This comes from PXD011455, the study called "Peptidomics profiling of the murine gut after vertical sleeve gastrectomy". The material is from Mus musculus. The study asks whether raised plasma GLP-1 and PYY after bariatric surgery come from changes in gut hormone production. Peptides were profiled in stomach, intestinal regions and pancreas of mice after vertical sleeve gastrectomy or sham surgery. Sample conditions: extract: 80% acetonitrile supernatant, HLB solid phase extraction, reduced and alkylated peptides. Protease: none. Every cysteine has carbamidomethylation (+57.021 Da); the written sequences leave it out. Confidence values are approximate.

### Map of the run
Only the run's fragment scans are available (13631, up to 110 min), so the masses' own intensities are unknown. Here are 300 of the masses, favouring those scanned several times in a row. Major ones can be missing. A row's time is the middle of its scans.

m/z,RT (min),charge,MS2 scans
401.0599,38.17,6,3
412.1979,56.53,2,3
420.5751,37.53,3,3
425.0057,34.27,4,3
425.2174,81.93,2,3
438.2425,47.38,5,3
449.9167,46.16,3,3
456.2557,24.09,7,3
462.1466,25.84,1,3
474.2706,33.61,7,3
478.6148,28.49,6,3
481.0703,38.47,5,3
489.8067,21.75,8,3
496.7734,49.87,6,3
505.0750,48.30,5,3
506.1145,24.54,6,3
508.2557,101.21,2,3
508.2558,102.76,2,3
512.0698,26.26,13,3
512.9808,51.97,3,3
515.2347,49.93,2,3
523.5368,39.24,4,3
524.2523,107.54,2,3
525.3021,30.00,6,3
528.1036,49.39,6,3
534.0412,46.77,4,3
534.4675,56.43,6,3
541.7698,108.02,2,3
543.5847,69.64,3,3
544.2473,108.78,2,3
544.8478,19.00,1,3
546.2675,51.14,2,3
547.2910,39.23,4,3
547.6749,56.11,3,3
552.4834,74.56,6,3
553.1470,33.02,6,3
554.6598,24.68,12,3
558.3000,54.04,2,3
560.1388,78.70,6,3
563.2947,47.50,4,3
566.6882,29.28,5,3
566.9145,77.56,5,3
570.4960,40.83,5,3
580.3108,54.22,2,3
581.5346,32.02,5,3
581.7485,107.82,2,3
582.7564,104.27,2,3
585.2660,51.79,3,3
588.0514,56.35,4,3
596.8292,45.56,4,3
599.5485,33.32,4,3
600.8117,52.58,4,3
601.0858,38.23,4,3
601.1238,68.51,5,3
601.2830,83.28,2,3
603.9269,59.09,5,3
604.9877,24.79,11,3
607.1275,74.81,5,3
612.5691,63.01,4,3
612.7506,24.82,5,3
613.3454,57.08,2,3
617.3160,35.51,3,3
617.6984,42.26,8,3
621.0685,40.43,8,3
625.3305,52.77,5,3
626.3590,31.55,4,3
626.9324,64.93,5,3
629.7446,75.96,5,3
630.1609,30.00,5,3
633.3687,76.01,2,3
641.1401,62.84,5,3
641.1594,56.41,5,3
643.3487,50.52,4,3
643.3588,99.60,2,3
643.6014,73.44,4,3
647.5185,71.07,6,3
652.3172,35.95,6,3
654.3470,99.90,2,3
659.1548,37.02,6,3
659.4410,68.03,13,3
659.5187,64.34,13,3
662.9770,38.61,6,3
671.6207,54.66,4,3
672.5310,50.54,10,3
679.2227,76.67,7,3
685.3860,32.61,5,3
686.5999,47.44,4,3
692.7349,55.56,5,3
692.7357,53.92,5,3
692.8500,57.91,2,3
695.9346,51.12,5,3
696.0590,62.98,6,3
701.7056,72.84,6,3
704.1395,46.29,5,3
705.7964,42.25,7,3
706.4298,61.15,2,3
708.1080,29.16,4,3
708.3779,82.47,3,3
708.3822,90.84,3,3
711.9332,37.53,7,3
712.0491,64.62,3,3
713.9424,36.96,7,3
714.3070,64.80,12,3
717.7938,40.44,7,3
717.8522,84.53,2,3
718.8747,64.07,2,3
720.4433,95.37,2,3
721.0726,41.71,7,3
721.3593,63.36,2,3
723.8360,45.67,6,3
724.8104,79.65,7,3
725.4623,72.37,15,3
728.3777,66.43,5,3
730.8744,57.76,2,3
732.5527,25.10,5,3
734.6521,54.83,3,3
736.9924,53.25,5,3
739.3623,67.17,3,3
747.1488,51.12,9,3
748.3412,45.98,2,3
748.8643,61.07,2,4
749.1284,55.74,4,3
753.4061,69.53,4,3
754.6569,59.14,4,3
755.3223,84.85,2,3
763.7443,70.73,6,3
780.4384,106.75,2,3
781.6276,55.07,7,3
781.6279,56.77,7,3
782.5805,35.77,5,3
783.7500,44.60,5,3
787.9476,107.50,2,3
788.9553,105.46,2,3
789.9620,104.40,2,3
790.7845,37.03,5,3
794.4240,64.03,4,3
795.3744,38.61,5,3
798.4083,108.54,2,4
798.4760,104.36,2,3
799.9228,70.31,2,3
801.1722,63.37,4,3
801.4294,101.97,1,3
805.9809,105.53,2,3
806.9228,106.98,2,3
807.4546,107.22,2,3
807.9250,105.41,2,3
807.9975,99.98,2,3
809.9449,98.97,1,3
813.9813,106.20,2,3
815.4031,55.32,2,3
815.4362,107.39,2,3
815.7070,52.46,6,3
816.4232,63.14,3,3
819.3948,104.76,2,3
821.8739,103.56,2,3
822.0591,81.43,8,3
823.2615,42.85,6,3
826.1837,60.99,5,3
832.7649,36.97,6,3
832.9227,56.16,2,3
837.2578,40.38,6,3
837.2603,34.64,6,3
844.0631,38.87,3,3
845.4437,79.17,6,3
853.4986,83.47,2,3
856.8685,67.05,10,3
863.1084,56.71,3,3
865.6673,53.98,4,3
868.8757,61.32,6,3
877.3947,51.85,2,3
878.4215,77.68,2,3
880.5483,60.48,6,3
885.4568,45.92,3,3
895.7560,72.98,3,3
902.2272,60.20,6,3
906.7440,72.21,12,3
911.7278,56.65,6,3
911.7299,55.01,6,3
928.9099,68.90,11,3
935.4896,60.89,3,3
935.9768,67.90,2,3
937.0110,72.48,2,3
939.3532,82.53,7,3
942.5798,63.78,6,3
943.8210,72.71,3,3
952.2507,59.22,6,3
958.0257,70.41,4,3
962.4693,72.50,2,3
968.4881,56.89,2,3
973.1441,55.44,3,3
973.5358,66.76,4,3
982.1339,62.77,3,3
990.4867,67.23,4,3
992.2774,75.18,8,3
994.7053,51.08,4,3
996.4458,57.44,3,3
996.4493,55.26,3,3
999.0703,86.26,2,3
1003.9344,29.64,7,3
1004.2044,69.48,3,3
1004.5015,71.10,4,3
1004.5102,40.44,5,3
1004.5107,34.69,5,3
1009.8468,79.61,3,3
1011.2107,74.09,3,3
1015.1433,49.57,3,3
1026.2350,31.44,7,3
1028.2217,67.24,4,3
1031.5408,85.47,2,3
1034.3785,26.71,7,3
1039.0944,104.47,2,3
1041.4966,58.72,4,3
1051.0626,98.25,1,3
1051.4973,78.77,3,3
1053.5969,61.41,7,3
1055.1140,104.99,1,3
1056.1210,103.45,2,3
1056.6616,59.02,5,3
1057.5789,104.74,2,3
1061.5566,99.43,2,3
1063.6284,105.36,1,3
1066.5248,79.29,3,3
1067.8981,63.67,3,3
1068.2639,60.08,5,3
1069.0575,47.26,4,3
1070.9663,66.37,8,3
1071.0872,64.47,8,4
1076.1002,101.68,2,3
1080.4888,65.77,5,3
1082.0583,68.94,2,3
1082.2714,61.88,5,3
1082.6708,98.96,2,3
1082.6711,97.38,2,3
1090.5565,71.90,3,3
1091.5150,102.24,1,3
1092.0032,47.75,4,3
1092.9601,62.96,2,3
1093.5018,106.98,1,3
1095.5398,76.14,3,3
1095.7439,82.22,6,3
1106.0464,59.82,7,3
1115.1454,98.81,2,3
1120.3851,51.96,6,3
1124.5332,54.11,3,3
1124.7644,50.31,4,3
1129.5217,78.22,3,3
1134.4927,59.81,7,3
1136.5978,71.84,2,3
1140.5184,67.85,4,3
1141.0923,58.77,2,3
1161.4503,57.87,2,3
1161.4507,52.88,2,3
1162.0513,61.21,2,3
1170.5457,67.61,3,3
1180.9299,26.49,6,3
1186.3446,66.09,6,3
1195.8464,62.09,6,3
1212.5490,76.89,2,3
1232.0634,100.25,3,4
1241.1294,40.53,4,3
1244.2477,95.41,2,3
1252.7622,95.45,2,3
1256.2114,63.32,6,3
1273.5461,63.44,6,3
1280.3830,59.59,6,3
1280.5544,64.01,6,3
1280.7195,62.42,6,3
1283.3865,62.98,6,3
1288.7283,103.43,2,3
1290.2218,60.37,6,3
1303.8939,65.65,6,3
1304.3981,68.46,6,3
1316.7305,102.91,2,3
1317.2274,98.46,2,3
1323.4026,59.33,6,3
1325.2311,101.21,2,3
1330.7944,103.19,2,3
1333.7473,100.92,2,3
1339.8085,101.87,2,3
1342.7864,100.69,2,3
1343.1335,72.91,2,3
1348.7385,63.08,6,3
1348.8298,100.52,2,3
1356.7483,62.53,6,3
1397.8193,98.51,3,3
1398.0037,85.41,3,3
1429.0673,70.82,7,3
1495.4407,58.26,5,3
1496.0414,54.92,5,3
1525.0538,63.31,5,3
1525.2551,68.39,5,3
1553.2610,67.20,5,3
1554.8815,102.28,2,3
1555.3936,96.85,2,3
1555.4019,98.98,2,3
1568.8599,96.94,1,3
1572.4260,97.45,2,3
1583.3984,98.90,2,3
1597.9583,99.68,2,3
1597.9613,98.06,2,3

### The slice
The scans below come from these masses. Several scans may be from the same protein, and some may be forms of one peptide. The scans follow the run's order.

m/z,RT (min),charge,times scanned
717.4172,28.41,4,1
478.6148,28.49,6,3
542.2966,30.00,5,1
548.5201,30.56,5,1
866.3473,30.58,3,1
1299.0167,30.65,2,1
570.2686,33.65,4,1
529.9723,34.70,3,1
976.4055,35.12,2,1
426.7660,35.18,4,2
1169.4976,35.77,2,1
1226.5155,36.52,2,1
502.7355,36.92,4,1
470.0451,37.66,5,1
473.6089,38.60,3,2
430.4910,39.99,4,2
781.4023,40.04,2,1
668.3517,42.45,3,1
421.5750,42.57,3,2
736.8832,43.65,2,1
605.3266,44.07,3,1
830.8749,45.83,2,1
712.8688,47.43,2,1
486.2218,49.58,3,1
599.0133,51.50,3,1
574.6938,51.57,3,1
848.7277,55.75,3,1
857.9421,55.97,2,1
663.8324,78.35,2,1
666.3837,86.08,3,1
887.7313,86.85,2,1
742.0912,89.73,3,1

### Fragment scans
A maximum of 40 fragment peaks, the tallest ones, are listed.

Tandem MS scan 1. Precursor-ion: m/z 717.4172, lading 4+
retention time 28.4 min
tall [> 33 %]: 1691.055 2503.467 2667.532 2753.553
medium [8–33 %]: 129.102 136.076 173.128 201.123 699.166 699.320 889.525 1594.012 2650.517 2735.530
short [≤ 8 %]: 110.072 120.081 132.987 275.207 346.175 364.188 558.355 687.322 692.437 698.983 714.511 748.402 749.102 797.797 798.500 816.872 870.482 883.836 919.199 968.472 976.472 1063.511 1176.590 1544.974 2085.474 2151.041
First choice: ISYLQREATNPPIIQEEKPKKKKK [probable, 90%]
Labelled peaks: 1691.055: y14+, 2753.553: y23+, 2503.467: y21+, 1594.012: y13+, 129.102: y1-H2O+, 136.076: imm(Y), 889.525: y22+++, 2735.530: y23-H2O+, 173.128: a2+, 201.123: b2+, 1176.590: b10+, 346.175: b3-H2O+, 364.188: b3+, 692.437: y11++, 275.207: y2+

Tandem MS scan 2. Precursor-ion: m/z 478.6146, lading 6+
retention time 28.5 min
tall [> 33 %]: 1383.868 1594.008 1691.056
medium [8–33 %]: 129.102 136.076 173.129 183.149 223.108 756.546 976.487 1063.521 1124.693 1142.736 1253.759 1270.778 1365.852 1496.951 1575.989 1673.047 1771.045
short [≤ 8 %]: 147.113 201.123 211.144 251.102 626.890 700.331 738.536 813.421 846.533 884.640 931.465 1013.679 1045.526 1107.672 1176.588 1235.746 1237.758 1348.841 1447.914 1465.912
Same neutral mass as scan 1, in a different charge state and at about the same time. Recurring here: scan 1's b2+, y13+ and y14+.
First choice: ISYLQREATNPPIIQEEKPKKKKK [probable, 90%]
Labelled peaks: 1594.008: y13+, 1691.056: y14+, 1383.868: y11+, 1253.759: y10-NH3+, 223.108: internal SY-CO, 1270.778: y10+, 1575.989: y13-H2O+, 129.102: y1-H2O+, 1673.047: y14-H2O+, 136.076: imm(Y), 1496.951: y12+, 183.149: internal PI-CO, 1365.852: y11-H2O+, 756.546: y6+, 173.129: a2+, 1045.526: b9-NH3+, 201.123: b2+, 211.144: internal PI, 251.102: internal SY, 1013.679: y8+, 626.890: y10-H2O++, 884.640: y7+, 147.113: y1+

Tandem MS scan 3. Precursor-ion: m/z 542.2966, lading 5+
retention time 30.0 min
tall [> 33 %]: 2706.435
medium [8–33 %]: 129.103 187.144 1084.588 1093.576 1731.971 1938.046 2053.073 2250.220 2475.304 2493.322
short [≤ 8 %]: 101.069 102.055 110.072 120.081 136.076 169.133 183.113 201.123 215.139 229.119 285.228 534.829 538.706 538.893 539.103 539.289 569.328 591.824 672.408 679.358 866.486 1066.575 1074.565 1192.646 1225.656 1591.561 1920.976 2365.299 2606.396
First choice: TLENPQRHPGWQGTLKATNFKKR [uncertain, 60%]
Labelled peaks: 2493.322: y21+, 187.144: a2+, 2250.220: y19+, 2475.304: y21-H2O+, 1731.971: y15+, 2606.396: y22+, 110.072: imm(H), 120.081: imm(F), 215.139: b2+, 538.893: prec-NH3^5, 866.486: y15++, 102.055: imm(E)

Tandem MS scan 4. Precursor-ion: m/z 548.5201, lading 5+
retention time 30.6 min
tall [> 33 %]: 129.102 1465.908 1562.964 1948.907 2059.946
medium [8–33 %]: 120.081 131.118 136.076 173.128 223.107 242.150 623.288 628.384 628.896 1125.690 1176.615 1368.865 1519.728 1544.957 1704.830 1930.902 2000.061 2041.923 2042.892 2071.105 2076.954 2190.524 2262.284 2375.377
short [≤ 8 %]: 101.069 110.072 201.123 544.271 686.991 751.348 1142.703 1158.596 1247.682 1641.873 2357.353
Compared with scan 1, the neutral mass is about 128.08 Da lighter. Recurring here: scan 1's b2+ and b10+. Moved by the same mass, divided by the ion's charge: scan 1's y11++ to 628.384 (y10++ here), y13+ to 1465.908 (y12+ here), y14+ to 1562.964 (y13+ here), y21+ to 2375.377 (y20+ here).
First choice: ISYLQREATNPPIIQEEKPKKKK [probable, 90%]
Labelled peaks: 1562.964: y13+, 1465.908: y12+, 129.102: y1-H2O+, 1176.615: b10+, 2375.377: y20+, 136.076: imm(Y), 1368.865: y11+, 628.384: y10++, 242.150: internal LQ, 1544.957: y13-H2O+, 173.128: a2+, 2262.284: y19+, 1142.703: y9+, 1158.596: b10-H2O+, 201.123: b2+, 2357.353: y20-H2O+

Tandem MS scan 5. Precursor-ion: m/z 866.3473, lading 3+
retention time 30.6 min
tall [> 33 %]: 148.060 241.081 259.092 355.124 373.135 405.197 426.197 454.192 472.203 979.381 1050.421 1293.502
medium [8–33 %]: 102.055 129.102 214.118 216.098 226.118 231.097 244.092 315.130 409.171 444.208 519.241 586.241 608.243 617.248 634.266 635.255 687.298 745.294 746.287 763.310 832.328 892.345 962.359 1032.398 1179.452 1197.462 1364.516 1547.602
First choice: EENVNTDDTNTANEASEEDNKEE [secure, 99%]
Labelled peaks: 979.381: y8+, 355.124: b3-H2O+, 1050.421: y9+, 373.135: b3+, 259.092: b2+, 454.192: b4-H2O+, 148.060: y1+, 241.081: b2-H2O+, 1293.502: y11+, 405.197: y3+, 472.203: b4+, 763.310: y6+, 892.345: y7+, 634.266: y5+, 832.328: y15-NH3++, 244.092: internal EN, 519.241: y4+, 216.098: internal NT, 102.055: a1+, 962.359: y8-NH3+, 1547.602: b14+, 315.130: internal ANE, 745.294: y6-H2O+, 1032.398: y9-H2O+, 231.097: a2+, 746.287: y6-NH3+, 444.208: a4+, 617.248: y5-NH3+, 687.298: b6+, 214.118: internal NV, 1179.452: y10+, 586.241: b5+

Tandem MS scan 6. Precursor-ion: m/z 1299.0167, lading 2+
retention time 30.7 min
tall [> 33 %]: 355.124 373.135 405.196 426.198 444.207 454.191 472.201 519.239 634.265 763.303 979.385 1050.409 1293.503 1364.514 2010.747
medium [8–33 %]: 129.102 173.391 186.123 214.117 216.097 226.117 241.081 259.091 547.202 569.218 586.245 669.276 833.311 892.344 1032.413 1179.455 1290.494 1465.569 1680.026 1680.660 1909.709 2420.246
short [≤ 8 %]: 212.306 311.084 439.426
Same neutral mass as scan 5, in a different charge state and at about the same time. Shared peaks include that scan's y4+, y5+, y6+, y7+, y8+, y9+, y10+ and y11+.
First choice: EENVNTDDTNTANEASEEDNKEE [secure, 99%]
Labelled peaks: 979.385: y8+, 373.135: b3+, 355.124: b3-H2O+, 1293.503: y11+, 1050.409: y9+, 763.303: y6+, 634.265: y5+, 519.239: y4+, 454.191: b4-H2O+, 472.201: b4+, 405.196: y3+, 444.207: a4+, 1179.455: y10+, 259.091: b2+, 1465.569: y13+, 1680.660: y15+, 241.081: b2-H2O+, 892.344: y7+, 586.245: b5+, 186.123: internal NV-CO, 216.097: internal NT, 669.276: b6-H2O+, 1290.494: prec-NH3++, 214.117: internal NV, 1032.413: y9-H2O+, 569.218: b5-NH3+

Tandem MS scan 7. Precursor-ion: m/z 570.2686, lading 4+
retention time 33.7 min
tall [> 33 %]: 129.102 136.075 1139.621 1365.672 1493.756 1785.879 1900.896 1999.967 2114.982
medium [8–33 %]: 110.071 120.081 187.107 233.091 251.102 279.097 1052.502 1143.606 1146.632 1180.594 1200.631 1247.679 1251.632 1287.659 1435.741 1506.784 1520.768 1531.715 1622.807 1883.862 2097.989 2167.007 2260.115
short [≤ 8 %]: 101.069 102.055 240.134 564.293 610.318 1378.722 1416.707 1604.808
First choice: YDVDYEKNAKGSNYWRNR [probable, 90%]
Labelled peaks: 1900.896: y15+, 1999.967: y16+, 2114.982: y17+, 136.075: imm(Y), 1785.879: y14+, 1493.756: y12+, 1365.672: y11+, 1622.807: y13+, 279.097: b2+, 251.102: a2+, 2097.989: y17-NH3+, 1251.632: y10+, 1052.502: y8+, 1883.862: y15-NH3+, 1180.594: y9+, 102.055: imm(E), 1604.808: y13-H2O+

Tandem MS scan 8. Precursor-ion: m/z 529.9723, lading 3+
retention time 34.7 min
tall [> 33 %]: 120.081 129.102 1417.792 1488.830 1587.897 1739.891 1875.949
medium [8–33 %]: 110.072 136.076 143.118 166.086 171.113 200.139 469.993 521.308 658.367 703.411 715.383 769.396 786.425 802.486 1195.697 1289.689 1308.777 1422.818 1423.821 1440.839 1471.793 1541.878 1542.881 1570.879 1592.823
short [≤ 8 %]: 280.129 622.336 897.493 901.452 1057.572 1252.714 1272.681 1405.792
First choice: VAKKFLDAGHKLNF [secure, 99%]
Labelled peaks: 1587.897: prec+, 1488.830: y13+, 1417.792: y12+, 120.081: imm(F), 786.425: y7+, 1289.689: y11+, 110.072: imm(H), 143.118: a2+, 166.086: y1+, 1423.821: b13+ isotope, 1422.818: b13+, 658.367: y5+, 769.396: y7-NH3+, 802.486: b7+, 715.383: y6+, 171.113: b2+, 200.139: internal AK, 1308.777: b12+, 1195.697: b11+, 1471.793: y13-NH3+, 521.308: y4+, 901.452: y8+, 1405.792: b13-NH3+, 1272.681: y11-NH3+, 280.129: y2+

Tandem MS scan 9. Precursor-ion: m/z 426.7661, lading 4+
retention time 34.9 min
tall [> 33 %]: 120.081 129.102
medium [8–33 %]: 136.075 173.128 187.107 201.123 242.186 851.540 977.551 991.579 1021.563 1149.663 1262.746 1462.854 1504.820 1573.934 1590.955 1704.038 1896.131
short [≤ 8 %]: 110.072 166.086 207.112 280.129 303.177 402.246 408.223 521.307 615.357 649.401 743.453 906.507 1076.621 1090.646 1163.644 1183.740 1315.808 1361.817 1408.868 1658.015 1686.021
First choice: unassigned

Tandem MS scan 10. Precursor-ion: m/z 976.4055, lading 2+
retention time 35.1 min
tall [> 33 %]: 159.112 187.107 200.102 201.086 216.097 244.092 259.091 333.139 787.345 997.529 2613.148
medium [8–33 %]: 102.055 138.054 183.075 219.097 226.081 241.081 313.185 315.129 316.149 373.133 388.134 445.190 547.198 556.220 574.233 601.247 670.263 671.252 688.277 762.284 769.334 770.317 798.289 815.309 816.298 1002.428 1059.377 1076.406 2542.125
First choice: SVEEENVNTDDTNTANEA [secure, 99%]
Labelled peaks: 244.092: internal EN, 787.345: b7+, 201.086: y2-H2O+, 159.112: a2+, 187.107: b2+, 216.097: internal NT, 333.139: y3+, 259.091: internal EE, 316.149: b3+, 445.190: b4+, 226.081: internal EN-H2O, 769.334: b7-H2O+, 688.277: b6+, 388.134: internal EEE, 315.129: y3-H2O+, 241.081: internal EE-H2O, 670.263: b6-H2O+, 574.233: b5+, 770.317: b7-NH3+, 671.252: b6-NH3+, 556.220: b5-H2O+, 102.055: imm(E), 373.133: internal EEN, 1002.428: b9+, 219.097: y2+

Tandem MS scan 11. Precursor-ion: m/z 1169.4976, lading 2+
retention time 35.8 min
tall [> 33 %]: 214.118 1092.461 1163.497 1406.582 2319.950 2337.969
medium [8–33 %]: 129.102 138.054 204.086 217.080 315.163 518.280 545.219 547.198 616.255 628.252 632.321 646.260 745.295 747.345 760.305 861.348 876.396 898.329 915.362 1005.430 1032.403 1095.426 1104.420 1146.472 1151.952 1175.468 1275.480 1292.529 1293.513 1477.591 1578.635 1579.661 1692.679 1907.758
First choice: VNTDDTNTANEASEEDNKEEL [secure, 99%]
Labelled peaks: 2337.969: prec+, 1163.497: y10+, 1092.461: y9+, 214.118: b2+, 1406.582: y12+, 632.321: y5+, 876.396: y7+, 518.280: y4+, 747.345: y6+, 1005.430: y8+, 1175.468: b11+, 628.252: b6-H2O+, 861.348: b8+, 646.260: b6+, 217.080: internal TD, 545.219: b5+, 315.163: b3+, 1292.529: y11+, 760.305: b7+, 1146.472: y10-NH3+, 1095.426: b20-NH3++, 915.362: b9-NH3+

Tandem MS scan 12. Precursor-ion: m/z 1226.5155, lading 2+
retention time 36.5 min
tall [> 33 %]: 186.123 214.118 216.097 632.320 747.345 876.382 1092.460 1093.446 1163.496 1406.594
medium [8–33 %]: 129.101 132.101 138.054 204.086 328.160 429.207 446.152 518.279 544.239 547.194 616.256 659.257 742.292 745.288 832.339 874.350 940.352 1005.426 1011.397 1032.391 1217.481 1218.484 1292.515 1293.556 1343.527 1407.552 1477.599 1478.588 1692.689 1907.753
Relative to scan 11, this peptide measures about 114.04 Da heavier. Shared peaks include that scan's y5+, y6+, y7+, y8+, y9+, y10+, y11+ and y12+. Moved by the same mass: that scan's b2+ to 328.160 (b3+ here), b3+ to 429.207 (b4+ here), b5+ to 659.257 (b6+ here), b7+ to 874.350 (b8+ here).
First choice: NVNTDDTNTANEASEEDNKEEL [secure, 99%]
Labelled peaks: 186.123: a2+, 1092.460: y9+, 214.118: b2+, 1163.496: y10+, 876.382: y7+, 1406.594: y12+, 747.345: y6+, 216.097: internal NT, 632.320: y5+, 518.279: y4+, 328.160: b3+, 1292.515: y11+, 1692.689: y15+, 1005.426: y8+, 429.207: b4+, 1217.481: prec-H2O++, 1477.599: y13+, 132.101: y1+, 659.257: b6+, 874.350: b8+, 742.292: b7-H2O+, 544.239: b5+, 1343.527: b13-NH3+

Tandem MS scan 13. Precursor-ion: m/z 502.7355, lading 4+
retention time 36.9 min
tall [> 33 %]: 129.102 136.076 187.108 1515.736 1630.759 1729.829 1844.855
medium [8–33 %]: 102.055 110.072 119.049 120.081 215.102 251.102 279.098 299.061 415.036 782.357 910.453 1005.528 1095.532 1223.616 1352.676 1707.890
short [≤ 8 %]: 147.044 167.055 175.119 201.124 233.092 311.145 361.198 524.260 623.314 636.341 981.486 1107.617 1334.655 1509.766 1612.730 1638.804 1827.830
Compared with scan 7, the neutral mass is about 270.13 Da lighter. Shared peaks include that scan's b2+. Shifted by that mass: scan 7's y8+ to 782.357 (y6+ here), y9+ to 910.453 (y7+ here), y10+ to 981.486 (y8+ here), y11+ to 1095.532 (y9+ here), y12+ to 1223.616 (y10+ here).
First choice: YDVDYEKNAKGSNYWR [secure, 99%]
Labelled peaks: 136.076: imm(Y), 1630.759: y13+, 1515.736: y12+, 1844.855: y15+, 187.108: internal DV-CO, 1729.829: y14+, 782.357: y6+, 1223.616: y10+, 1352.676: y11+, 1095.532: y9+, 251.102: a2+, 215.102: internal DV, 279.098: b2+, 102.055: imm(E), 910.453: y7+, 175.119: y1+, 311.145: y4-NH3++, 1827.830: y15-NH3+, 524.260: y3+, 981.486: y8+, 361.198: y2+, 1334.655: y11-H2O+

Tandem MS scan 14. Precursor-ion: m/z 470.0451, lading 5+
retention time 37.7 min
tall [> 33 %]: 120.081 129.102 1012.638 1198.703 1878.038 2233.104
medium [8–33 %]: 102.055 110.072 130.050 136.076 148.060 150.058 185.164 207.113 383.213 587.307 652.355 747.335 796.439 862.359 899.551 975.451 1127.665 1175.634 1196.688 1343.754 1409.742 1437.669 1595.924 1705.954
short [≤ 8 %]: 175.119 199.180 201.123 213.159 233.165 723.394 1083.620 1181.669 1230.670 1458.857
First choice: IGKDRPNKPAFFIDCGFHAR [probable, 90%]
Labelled peaks: 2233.104: y19+, 120.081: imm(F), 747.335: y6+, 862.359: y7+, 110.072: imm(H), 975.451: y8+, 383.213: y3+, 1437.669: y12+, 587.307: y5+, 175.119: y1+

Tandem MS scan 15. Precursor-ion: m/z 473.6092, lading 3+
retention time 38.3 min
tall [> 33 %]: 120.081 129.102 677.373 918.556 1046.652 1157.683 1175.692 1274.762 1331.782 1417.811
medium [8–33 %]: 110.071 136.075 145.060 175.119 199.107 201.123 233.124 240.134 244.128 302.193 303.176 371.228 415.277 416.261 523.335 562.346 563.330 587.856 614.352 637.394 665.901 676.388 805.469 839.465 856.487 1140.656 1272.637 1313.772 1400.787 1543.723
First choice: SGVEKLKNFLQR [secure, 99%]
Labelled peaks: 1331.782: y11+, 1175.692: y9+, 1274.762: y10+, 1157.683: y9-H2O+, 677.373: y5+, 120.081: imm(F), 1046.652: y8+, 918.556: y7+, 805.469: y6+, 563.330: y4+, 416.261: y3+, 145.060: b2+, 614.352: b6+, 371.228: internal EKL, 244.128: b3+, 856.487: b8+, 175.119: y1+, 303.176: y2+, 1313.772: y11-H2O+, 839.465: b8-NH3+

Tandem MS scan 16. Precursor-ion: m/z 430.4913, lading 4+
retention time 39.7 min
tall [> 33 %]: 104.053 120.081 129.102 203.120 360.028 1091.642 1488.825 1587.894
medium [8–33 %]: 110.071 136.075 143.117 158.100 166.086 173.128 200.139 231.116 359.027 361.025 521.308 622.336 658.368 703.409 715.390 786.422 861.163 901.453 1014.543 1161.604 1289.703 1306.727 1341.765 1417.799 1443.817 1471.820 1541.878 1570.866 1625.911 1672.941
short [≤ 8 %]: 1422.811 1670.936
Against scan 8, the neutral mass is about 131.04 Da heavier. Recurring here: scan 8's y4+, y5+, y6+, y7+, y8+, y11+, y12+ and y13+.
First choice: MVAKKFLDAGHKLNF [secure, 99%]
Labelled peaks: 120.081: imm(F), 203.120: a2+, 1488.825: y13+, 104.053: imm(M), 1587.894: y14+, 166.086: y1+, 1289.703: y11+, 786.422: y7+, 110.071: imm(H), 200.139: internal AK, 1161.604: y10+, 1417.799: y12+, 658.368: y5+, 901.453: y8+, 1570.866: y14-NH3+, 1471.820: y13-NH3+, 231.116: b2+, 715.390: y6+, 1014.543: y9+, 521.308: y4+, 1422.811: b13-NH3+

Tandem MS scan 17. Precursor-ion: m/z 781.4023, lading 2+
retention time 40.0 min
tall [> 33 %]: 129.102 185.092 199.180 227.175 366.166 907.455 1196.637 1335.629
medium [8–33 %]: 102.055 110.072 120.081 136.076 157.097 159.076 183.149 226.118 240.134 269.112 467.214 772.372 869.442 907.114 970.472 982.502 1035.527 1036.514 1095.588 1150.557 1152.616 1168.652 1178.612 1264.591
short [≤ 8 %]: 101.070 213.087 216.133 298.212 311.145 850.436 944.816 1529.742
First choice: IIANDQGNRITPSY [secure, 99%]
Labelled peaks: 366.166: y3+, 1196.637: b11+, 1335.629: y12+, 199.180: a2+, 185.092: internal PS, 907.455: y8+, 227.175: b2+, 1150.557: y10+, 1264.591: y11+, 1035.527: y9+, 269.112: y2+, 467.214: y4+, 982.502: b9+, 136.076: imm(Y), 1095.588: b10+, 157.097: internal PS-CO, 101.070: imm(Q), 298.212: b3+, 850.436: y7+

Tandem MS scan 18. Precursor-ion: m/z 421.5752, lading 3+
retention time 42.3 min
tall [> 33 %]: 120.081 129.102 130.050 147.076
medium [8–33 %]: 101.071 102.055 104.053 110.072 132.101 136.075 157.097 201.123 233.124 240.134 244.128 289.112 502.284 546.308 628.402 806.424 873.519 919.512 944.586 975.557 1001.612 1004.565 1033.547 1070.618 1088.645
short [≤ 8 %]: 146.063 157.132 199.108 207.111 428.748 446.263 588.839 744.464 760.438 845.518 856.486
Relative to scan 15, this peptide measures about 156.10 Da lighter. Recurring here: that scan's b3+ and b8+. Shifted by that mass: that scan's y2+ to 147.076 (y1+ here).
First choice: SGVEKLKNFLQ [probable, 85%]
Labelled peaks: 120.081: imm(F), 130.050: y1-NH3+, 147.076: y1+, 102.055: imm(E), 101.071: imm(Q), 244.128: b3+, 502.284: b9++, 873.519: y7-NH3+, 856.486: b8+, 428.748: b8++

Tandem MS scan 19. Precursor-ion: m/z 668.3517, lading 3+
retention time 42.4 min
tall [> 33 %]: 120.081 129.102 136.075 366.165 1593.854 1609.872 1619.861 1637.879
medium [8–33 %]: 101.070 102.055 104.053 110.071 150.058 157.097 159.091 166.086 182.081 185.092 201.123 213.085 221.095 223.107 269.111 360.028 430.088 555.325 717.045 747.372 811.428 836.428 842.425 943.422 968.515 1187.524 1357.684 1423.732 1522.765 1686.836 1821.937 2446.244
Compared with scan 17, the neutral mass is about 441.24 Da heavier. The peaks in common include that scan's y2+ and y3+. Shifted by that mass: scan 17's b9+ to 1423.732 (b13+ here), b11+ to 1637.879 (b15+ here).
First choice: GRVEIIANDQGNRITPSY [probable, 90%]
Labelled peaks: 1637.879: b15+, 136.075: imm(Y), 1609.872: a15+, 366.165: y3+, 1619.861: b15-H2O+, 1423.732: b13+, 1821.937: b17+, 102.055: imm(E), 101.070: imm(Q), 182.081: y1+, 269.111: y2+, 968.515: b9+, 555.325: b5+

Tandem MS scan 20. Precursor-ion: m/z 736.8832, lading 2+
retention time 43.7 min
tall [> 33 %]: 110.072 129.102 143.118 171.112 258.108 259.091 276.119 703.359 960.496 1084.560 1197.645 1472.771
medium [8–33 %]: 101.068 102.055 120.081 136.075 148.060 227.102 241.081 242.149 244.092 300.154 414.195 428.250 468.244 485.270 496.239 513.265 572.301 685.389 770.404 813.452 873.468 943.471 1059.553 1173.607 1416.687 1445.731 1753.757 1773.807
First choice: AVENVSGIKDAIQE [secure, 99%]
Labelled peaks: 960.496: y9+, 258.108: y2-H2O+, 259.091: y2-NH3+, 171.112: b2+, 143.118: a2+, 1197.645: b12+, 1084.560: b11+, 276.119: y2+, 703.359: y6+, 414.195: b4+, 513.265: b5+, 244.092: internal EN, 485.270: a5+, 873.468: y8+, 496.239: b5-NH3+, 300.154: b3+, 242.149: internal IQ, 148.060: y1+, 428.250: internal IKDA, 102.055: imm(E), 943.471: y9-NH3+, 1173.607: y11+, 770.404: b8+

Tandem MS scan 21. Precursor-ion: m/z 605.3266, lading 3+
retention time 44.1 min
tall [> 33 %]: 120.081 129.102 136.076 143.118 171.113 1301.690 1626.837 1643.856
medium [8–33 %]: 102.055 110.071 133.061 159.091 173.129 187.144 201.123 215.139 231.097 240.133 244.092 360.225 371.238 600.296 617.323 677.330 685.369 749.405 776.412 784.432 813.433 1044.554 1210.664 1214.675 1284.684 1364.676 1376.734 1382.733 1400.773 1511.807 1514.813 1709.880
Against scan 20, this peptide measures about 341.21 Da heavier. Recurring here: scan 20's b2+. Moved by the same mass: that scan's y2+ to 617.323 (y5+ here), y8+ to 1214.675 (y11+ here), y9+ to 1301.690 (y12+ here), y11+ to 1514.813 (y14+ here).
First choice: AVENVSGIKDAIQEKVN [secure, 99%]
Labelled peaks: 1643.856: y15+, 143.118: a2+, 1301.690: y12+, 171.113: b2+, 1626.837: y15-NH3+, 1514.813: y14+, 1284.684: y12-NH3+, 617.323: y5+, 102.055: imm(E), 1400.773: y13+, 1214.675: y11+, 600.296: b6+, 244.092: internal EN, 813.433: y15-H2O++, 360.225: y3+, 133.061: y1+, 749.405: y14-NH3++

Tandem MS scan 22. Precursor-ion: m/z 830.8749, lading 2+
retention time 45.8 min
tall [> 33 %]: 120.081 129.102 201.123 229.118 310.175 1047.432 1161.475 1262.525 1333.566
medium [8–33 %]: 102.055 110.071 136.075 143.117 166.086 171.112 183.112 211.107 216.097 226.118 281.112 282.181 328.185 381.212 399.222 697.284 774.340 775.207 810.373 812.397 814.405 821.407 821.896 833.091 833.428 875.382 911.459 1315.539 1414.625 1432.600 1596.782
First choice: EVVATNGDTHLGGEDF [secure, 99%]
Labelled peaks: 229.118: b2+, 201.123: a2+, 1262.525: y12+, 1161.475: y11+, 1333.566: y13+, 1047.432: y10+, 310.175: b3-H2O+, 120.081: imm(F), 328.185: b3+, 110.071: imm(H), 875.382: y8+, 211.107: b2-H2O+, 1414.625: y14-H2O+, 774.340: y7+, 281.112: y2+, 1315.539: y13-H2O+, 171.112: internal VA, 216.097: internal TN, 399.222: b4+, 143.117: internal VA-CO, 102.055: a1+, 381.212: b4-H2O+, 166.086: y1+

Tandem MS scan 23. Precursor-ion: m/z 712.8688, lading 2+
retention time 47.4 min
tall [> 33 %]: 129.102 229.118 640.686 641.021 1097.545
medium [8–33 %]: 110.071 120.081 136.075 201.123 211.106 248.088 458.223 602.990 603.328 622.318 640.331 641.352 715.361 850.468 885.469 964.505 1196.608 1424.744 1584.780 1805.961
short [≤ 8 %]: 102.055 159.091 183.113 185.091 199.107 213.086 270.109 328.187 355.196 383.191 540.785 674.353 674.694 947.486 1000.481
First choice: EVVPDGIKEPLND [secure, 99%]
Labelled peaks: 1097.545: y10+, 229.118: b2+, 201.123: a2+, 1196.608: y11+, 640.331: internal PDGIKE, 715.361: y6+, 885.469: y8+, 248.088: y2+, 211.106: b2-H2O+, 458.223: y4+, 102.055: a1+, 383.191: internal PDGI, 355.196: internal KEP, 328.187: b3+, 1000.481: y9+, 270.109: internal PDG

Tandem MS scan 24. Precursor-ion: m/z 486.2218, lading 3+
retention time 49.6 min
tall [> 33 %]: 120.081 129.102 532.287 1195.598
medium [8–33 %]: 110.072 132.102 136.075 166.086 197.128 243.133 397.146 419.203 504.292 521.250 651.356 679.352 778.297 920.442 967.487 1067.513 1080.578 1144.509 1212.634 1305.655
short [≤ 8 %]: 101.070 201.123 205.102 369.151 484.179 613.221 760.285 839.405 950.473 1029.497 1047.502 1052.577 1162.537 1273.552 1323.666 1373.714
First choice: FRDLFSDGHSEF [probable, 90%]
Labelled peaks: 120.081: imm(F), 532.287: b4+, 651.356: a5+, 419.203: b3+, 504.292: a4+, 166.086: y1+, 778.297: y7+, 110.072: imm(H), 679.352: b5+, 397.146: internal SDGH, 1144.509: b10-H2O+, 760.285: y7-H2O+, 1273.552: b11-H2O+

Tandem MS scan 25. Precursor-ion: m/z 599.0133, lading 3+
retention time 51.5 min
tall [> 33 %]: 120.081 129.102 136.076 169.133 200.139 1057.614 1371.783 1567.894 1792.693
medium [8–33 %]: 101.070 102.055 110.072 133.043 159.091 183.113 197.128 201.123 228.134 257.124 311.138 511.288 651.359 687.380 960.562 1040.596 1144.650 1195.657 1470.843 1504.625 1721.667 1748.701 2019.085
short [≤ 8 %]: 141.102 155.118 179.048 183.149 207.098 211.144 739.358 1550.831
First choice: NLPVGGLSPPVLKGPVNH [probable, 90%]
Labelled peaks: 1567.894: y16+, 1057.614: y10+, 1371.783: y14+, 200.139: a2+, 169.133: internal PV-CO, 110.072: imm(H), 197.128: internal PV, 960.562: y9+, 228.134: b2+, 1470.843: y15+, 511.288: internal PVGGLS, 651.359: y6+, 183.113: internal LS-H2O, 1040.596: y10-NH3+, 201.123: internal LS, 183.149: internal LP-CO, 211.144: internal LP

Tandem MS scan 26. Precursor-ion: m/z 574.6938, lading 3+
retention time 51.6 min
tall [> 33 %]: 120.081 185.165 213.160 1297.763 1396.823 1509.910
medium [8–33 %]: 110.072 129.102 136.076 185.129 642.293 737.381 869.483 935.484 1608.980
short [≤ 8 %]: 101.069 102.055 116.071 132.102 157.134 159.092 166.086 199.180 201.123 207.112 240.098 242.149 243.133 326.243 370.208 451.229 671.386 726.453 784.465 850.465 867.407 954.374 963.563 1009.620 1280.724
First choice: IVLVGGSTRIPKIQQL [probable, 90%]
Labelled peaks: 1509.910: y14+, 185.165: a2+, 1396.823: y13+, 1297.763: y12+, 213.160: b2+, 1608.980: y15+, 326.243: b3+, 242.149: y2-H2O+, 726.453: y6+, 132.102: y1+, 243.133: y2-NH3+, 370.208: y3-H2O+, 1280.724: y12-NH3+

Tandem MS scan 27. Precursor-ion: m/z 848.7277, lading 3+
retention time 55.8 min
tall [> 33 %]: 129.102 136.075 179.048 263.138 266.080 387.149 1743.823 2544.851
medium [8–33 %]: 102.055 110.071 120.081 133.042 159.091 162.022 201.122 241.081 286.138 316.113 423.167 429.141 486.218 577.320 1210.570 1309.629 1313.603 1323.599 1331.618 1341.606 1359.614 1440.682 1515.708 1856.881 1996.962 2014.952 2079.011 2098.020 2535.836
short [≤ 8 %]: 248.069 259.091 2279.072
First choice: EEEDKKEDVGTVVGIDLGTTYSC [probable, 90%]
Labelled peaks: 266.080: y2+, 179.048: y1+, 136.075: imm(Y), 1743.823: b16+, 2098.020: b20-H2O+, 133.042: imm(C(cam)), 429.141: y3+, 1996.962: b19-H2O+, 1359.614: b12+, 102.055: a1+, 1331.618: a12+, 1515.708: b14+, 1856.881: b17+, 1341.606: b12-H2O+, 201.122: internal TV, 1440.682: b13-H2O+, 2014.952: b19+, 241.081: b2-H2O+, 286.138: internal GID, 259.091: b2+, 248.069: y2-H2O+, 2279.072: b21+

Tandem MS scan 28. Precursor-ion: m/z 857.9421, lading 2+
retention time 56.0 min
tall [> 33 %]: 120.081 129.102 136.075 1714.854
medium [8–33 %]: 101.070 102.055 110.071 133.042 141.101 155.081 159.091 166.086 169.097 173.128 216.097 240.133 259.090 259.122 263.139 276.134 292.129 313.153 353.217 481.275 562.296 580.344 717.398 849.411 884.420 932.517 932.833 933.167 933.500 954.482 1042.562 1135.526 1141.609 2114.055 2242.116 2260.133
First choice: PAALQVPIHDVYQTY [probable, 90%]
Labelled peaks: 136.075: imm(Y), 110.071: imm(H), 240.133: b3+, 101.070: imm(Q), 169.097: b2+, 481.275: b5+, 1042.562: b10+, 580.344: b6+, 141.101: a2+, 353.217: b4+, 562.296: internal PIHDV

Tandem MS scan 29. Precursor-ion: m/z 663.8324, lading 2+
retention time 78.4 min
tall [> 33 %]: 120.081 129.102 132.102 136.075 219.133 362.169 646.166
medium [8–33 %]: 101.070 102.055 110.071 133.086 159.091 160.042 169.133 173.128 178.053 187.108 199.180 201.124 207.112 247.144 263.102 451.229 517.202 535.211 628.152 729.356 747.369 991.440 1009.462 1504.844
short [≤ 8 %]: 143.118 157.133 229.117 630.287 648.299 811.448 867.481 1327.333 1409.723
First choice: VFDLGGGTFDVSL [secure, 99%]
Labelled peaks: 120.081: imm(F), 219.133: y2+, 362.169: b3+, 132.102: y1+, 1009.462: b10+, 201.124: y2-H2O+, 247.144: b2+, 729.356: b8-H2O+, 187.108: internal VS, 747.369: b8+, 263.102: internal FD, 229.117: internal DL

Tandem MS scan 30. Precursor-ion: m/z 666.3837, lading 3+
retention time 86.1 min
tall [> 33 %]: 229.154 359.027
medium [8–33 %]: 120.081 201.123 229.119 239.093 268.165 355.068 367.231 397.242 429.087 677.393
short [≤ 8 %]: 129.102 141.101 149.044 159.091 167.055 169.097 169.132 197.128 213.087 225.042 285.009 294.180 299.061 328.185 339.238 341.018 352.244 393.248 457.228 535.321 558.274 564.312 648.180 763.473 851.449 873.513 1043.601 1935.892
First choice: DLVETPPVVGNLPVAVPAPL [probable, 90%]
Labelled peaks: 229.154: y2+, 229.119: b2+, 201.123: a2+, 397.242: y4+, 268.165: internal PVA, 367.231: internal PVAV, 535.321: internal PVAVPA, 328.185: b3+, 564.312: internal PPVVGN, 169.097: internal PA, 294.180: internal PPV, 393.248: internal PPVV, 197.128: internal PV, 763.473: y8+, 558.274: b5+, 851.449: b8+, 169.132: internal PV-CO, 141.101: internal PA-CO, 457.228: b4+

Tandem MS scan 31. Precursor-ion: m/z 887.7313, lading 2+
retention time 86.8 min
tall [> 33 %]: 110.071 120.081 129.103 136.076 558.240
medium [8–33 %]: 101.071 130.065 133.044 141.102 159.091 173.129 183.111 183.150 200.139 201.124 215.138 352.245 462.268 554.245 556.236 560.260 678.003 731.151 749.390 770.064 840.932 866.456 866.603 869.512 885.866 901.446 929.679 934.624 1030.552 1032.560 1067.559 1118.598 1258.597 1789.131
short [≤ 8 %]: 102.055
First choice: unknown

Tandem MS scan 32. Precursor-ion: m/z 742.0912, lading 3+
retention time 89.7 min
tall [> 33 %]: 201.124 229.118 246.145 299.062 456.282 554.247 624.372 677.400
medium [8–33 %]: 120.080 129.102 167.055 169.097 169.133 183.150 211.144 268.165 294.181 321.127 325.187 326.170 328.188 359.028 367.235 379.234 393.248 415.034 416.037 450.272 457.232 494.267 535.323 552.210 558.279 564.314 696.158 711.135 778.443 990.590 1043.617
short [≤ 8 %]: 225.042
Compared with scan 30, the neutral mass is about 227.12 Da heavier. The peaks in common include that scan's b2+, b3+, b4+ and b5+. Moved by the same mass: scan 30's y2+ to 456.282 (y4+ here), y4+ to 624.372 (y6+ here), y8+ to 990.590 (y10+ here).
First choice: DLVETPPVVGNLPVAVPAPLNL [probable, 90%]
Labelled peaks: 229.118: b2+, 624.372: y6+, 456.282: y4+, 201.124: a2+, 246.145: y2+, 564.314: internal PPVVGN, 328.188: b3+, 325.187: internal NLP, 990.590: y10+, 535.323: internal PVAVPA, 268.165: internal PVA, 367.235: internal PVAV, 183.150: internal LP-CO, 558.279: b5+, 457.232: b4+, 393.248: internal PPVV, 379.234: internal PAPL, 169.097: internal PA, 211.144: internal LP, 294.181: internal PPV, 450.272: internal PPVVG

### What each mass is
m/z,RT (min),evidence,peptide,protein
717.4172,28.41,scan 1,ISYLQREATNPPIIQEEKPKKKKK,Pdia3
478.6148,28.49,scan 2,ISYLQREATNPPIIQEEKPKKKKK,Pdia3
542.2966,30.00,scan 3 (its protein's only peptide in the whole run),TLENPQRHPGWQGTLKATNFKKR (uncertain),"Cel, if the peptide is right (rests on one peptide)"
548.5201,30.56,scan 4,ISYLQREATNPPIIQEEKPKKKK,Pdia3
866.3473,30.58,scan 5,EENVNTDDTNTANEASEEDNKEE,Mucl2
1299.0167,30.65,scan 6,EENVNTDDTNTANEASEEDNKEE,Mucl2
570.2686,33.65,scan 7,YDVDYEKNAKGSNYWRNR,Pdia3
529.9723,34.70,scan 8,VAKKFLDAGHKLNF,Pdia3
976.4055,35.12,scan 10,SVEEENVNTDDTNTANEA,Mucl2
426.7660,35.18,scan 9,unlabelled,-
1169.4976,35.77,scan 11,VNTDDTNTANEASEEDNKEEL,Mucl2
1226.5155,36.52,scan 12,NVNTDDTNTANEASEEDNKEEL,Mucl2
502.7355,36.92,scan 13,YDVDYEKNAKGSNYWR,Pdia3
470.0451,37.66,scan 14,IGKDRPNKPAFFIDCGFHAR,Cpb1
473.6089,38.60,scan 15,SGVEKLKNFLQR,Mucl2
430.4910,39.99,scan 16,MVAKKFLDAGHKLNF,Pdia3
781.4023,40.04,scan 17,IIANDQGNRITPSY,Hspa5
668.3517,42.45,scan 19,GRVEIIANDQGNRITPSY,Hspa5
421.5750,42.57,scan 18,SGVEKLKNFLQ,Mucl2
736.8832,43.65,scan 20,AVENVSGIKDAIQE,Bpifb9a
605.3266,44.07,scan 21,AVENVSGIKDAIQEKVN,Bpifb9a
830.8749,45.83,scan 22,EVVATNGDTHLGGEDF,Hspa5
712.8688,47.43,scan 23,EVVPDGIKEPLND,a variant or close relative of Bpifb9a
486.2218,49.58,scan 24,FRDLFSDGHSEF,Pdia3
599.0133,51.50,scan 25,NLPVGGLSPPVLKGPVNH,Bpifb9a
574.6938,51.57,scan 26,IVLVGGSTRIPKIQQL,Hspa5
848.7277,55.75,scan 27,EEEDKKEDVGTVVGIDLGTTYSC,Hspa5
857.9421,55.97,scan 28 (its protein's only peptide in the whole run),PAALQVPIHDVYQTY,Rbm47 (rests on one peptide)
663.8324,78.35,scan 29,VFDLGGGTFDVSL,Hspa5
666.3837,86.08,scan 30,DLVETPPVVGNLPVAVPAPL,a variant or close relative of Bpifb9a
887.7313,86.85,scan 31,unlabelled,-
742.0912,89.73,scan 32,DLVETPPVVGNLPVAVPAPLNL,a variant or close relative of Bpifb9a

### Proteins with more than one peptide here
- Scans 1, 2, 4, 7, 8, 13, 16 and 24: 7 peptides of Protein disulfide-isomerase A3 (Pdia3, P27773). These scans cover residues 160-171, 265-282, 285-299 and 477-500 of its 505 residues.
- Scans 5, 6, 10, 11, 12, 15 and 18: 6 peptides of Mucin-like protein 2 (Mucl2, P02815). These scans cover residues 60-86 and 126-137 of its 138 residues.
- Scans 17, 19, 22, 26, 27 and 29: 6 peptides of Endoplasmic reticulum chaperone BiP (Hspa5, P20029). These scans cover residues 20-42, 49-66, 223-235, 244-259 and 360-375 of its 655 residues.
- Scans 20, 21, 23, 25, 30 and 32: 6 peptides of Vomeromodulin (Bpifb9a, Q80XI7) or of its close relatives.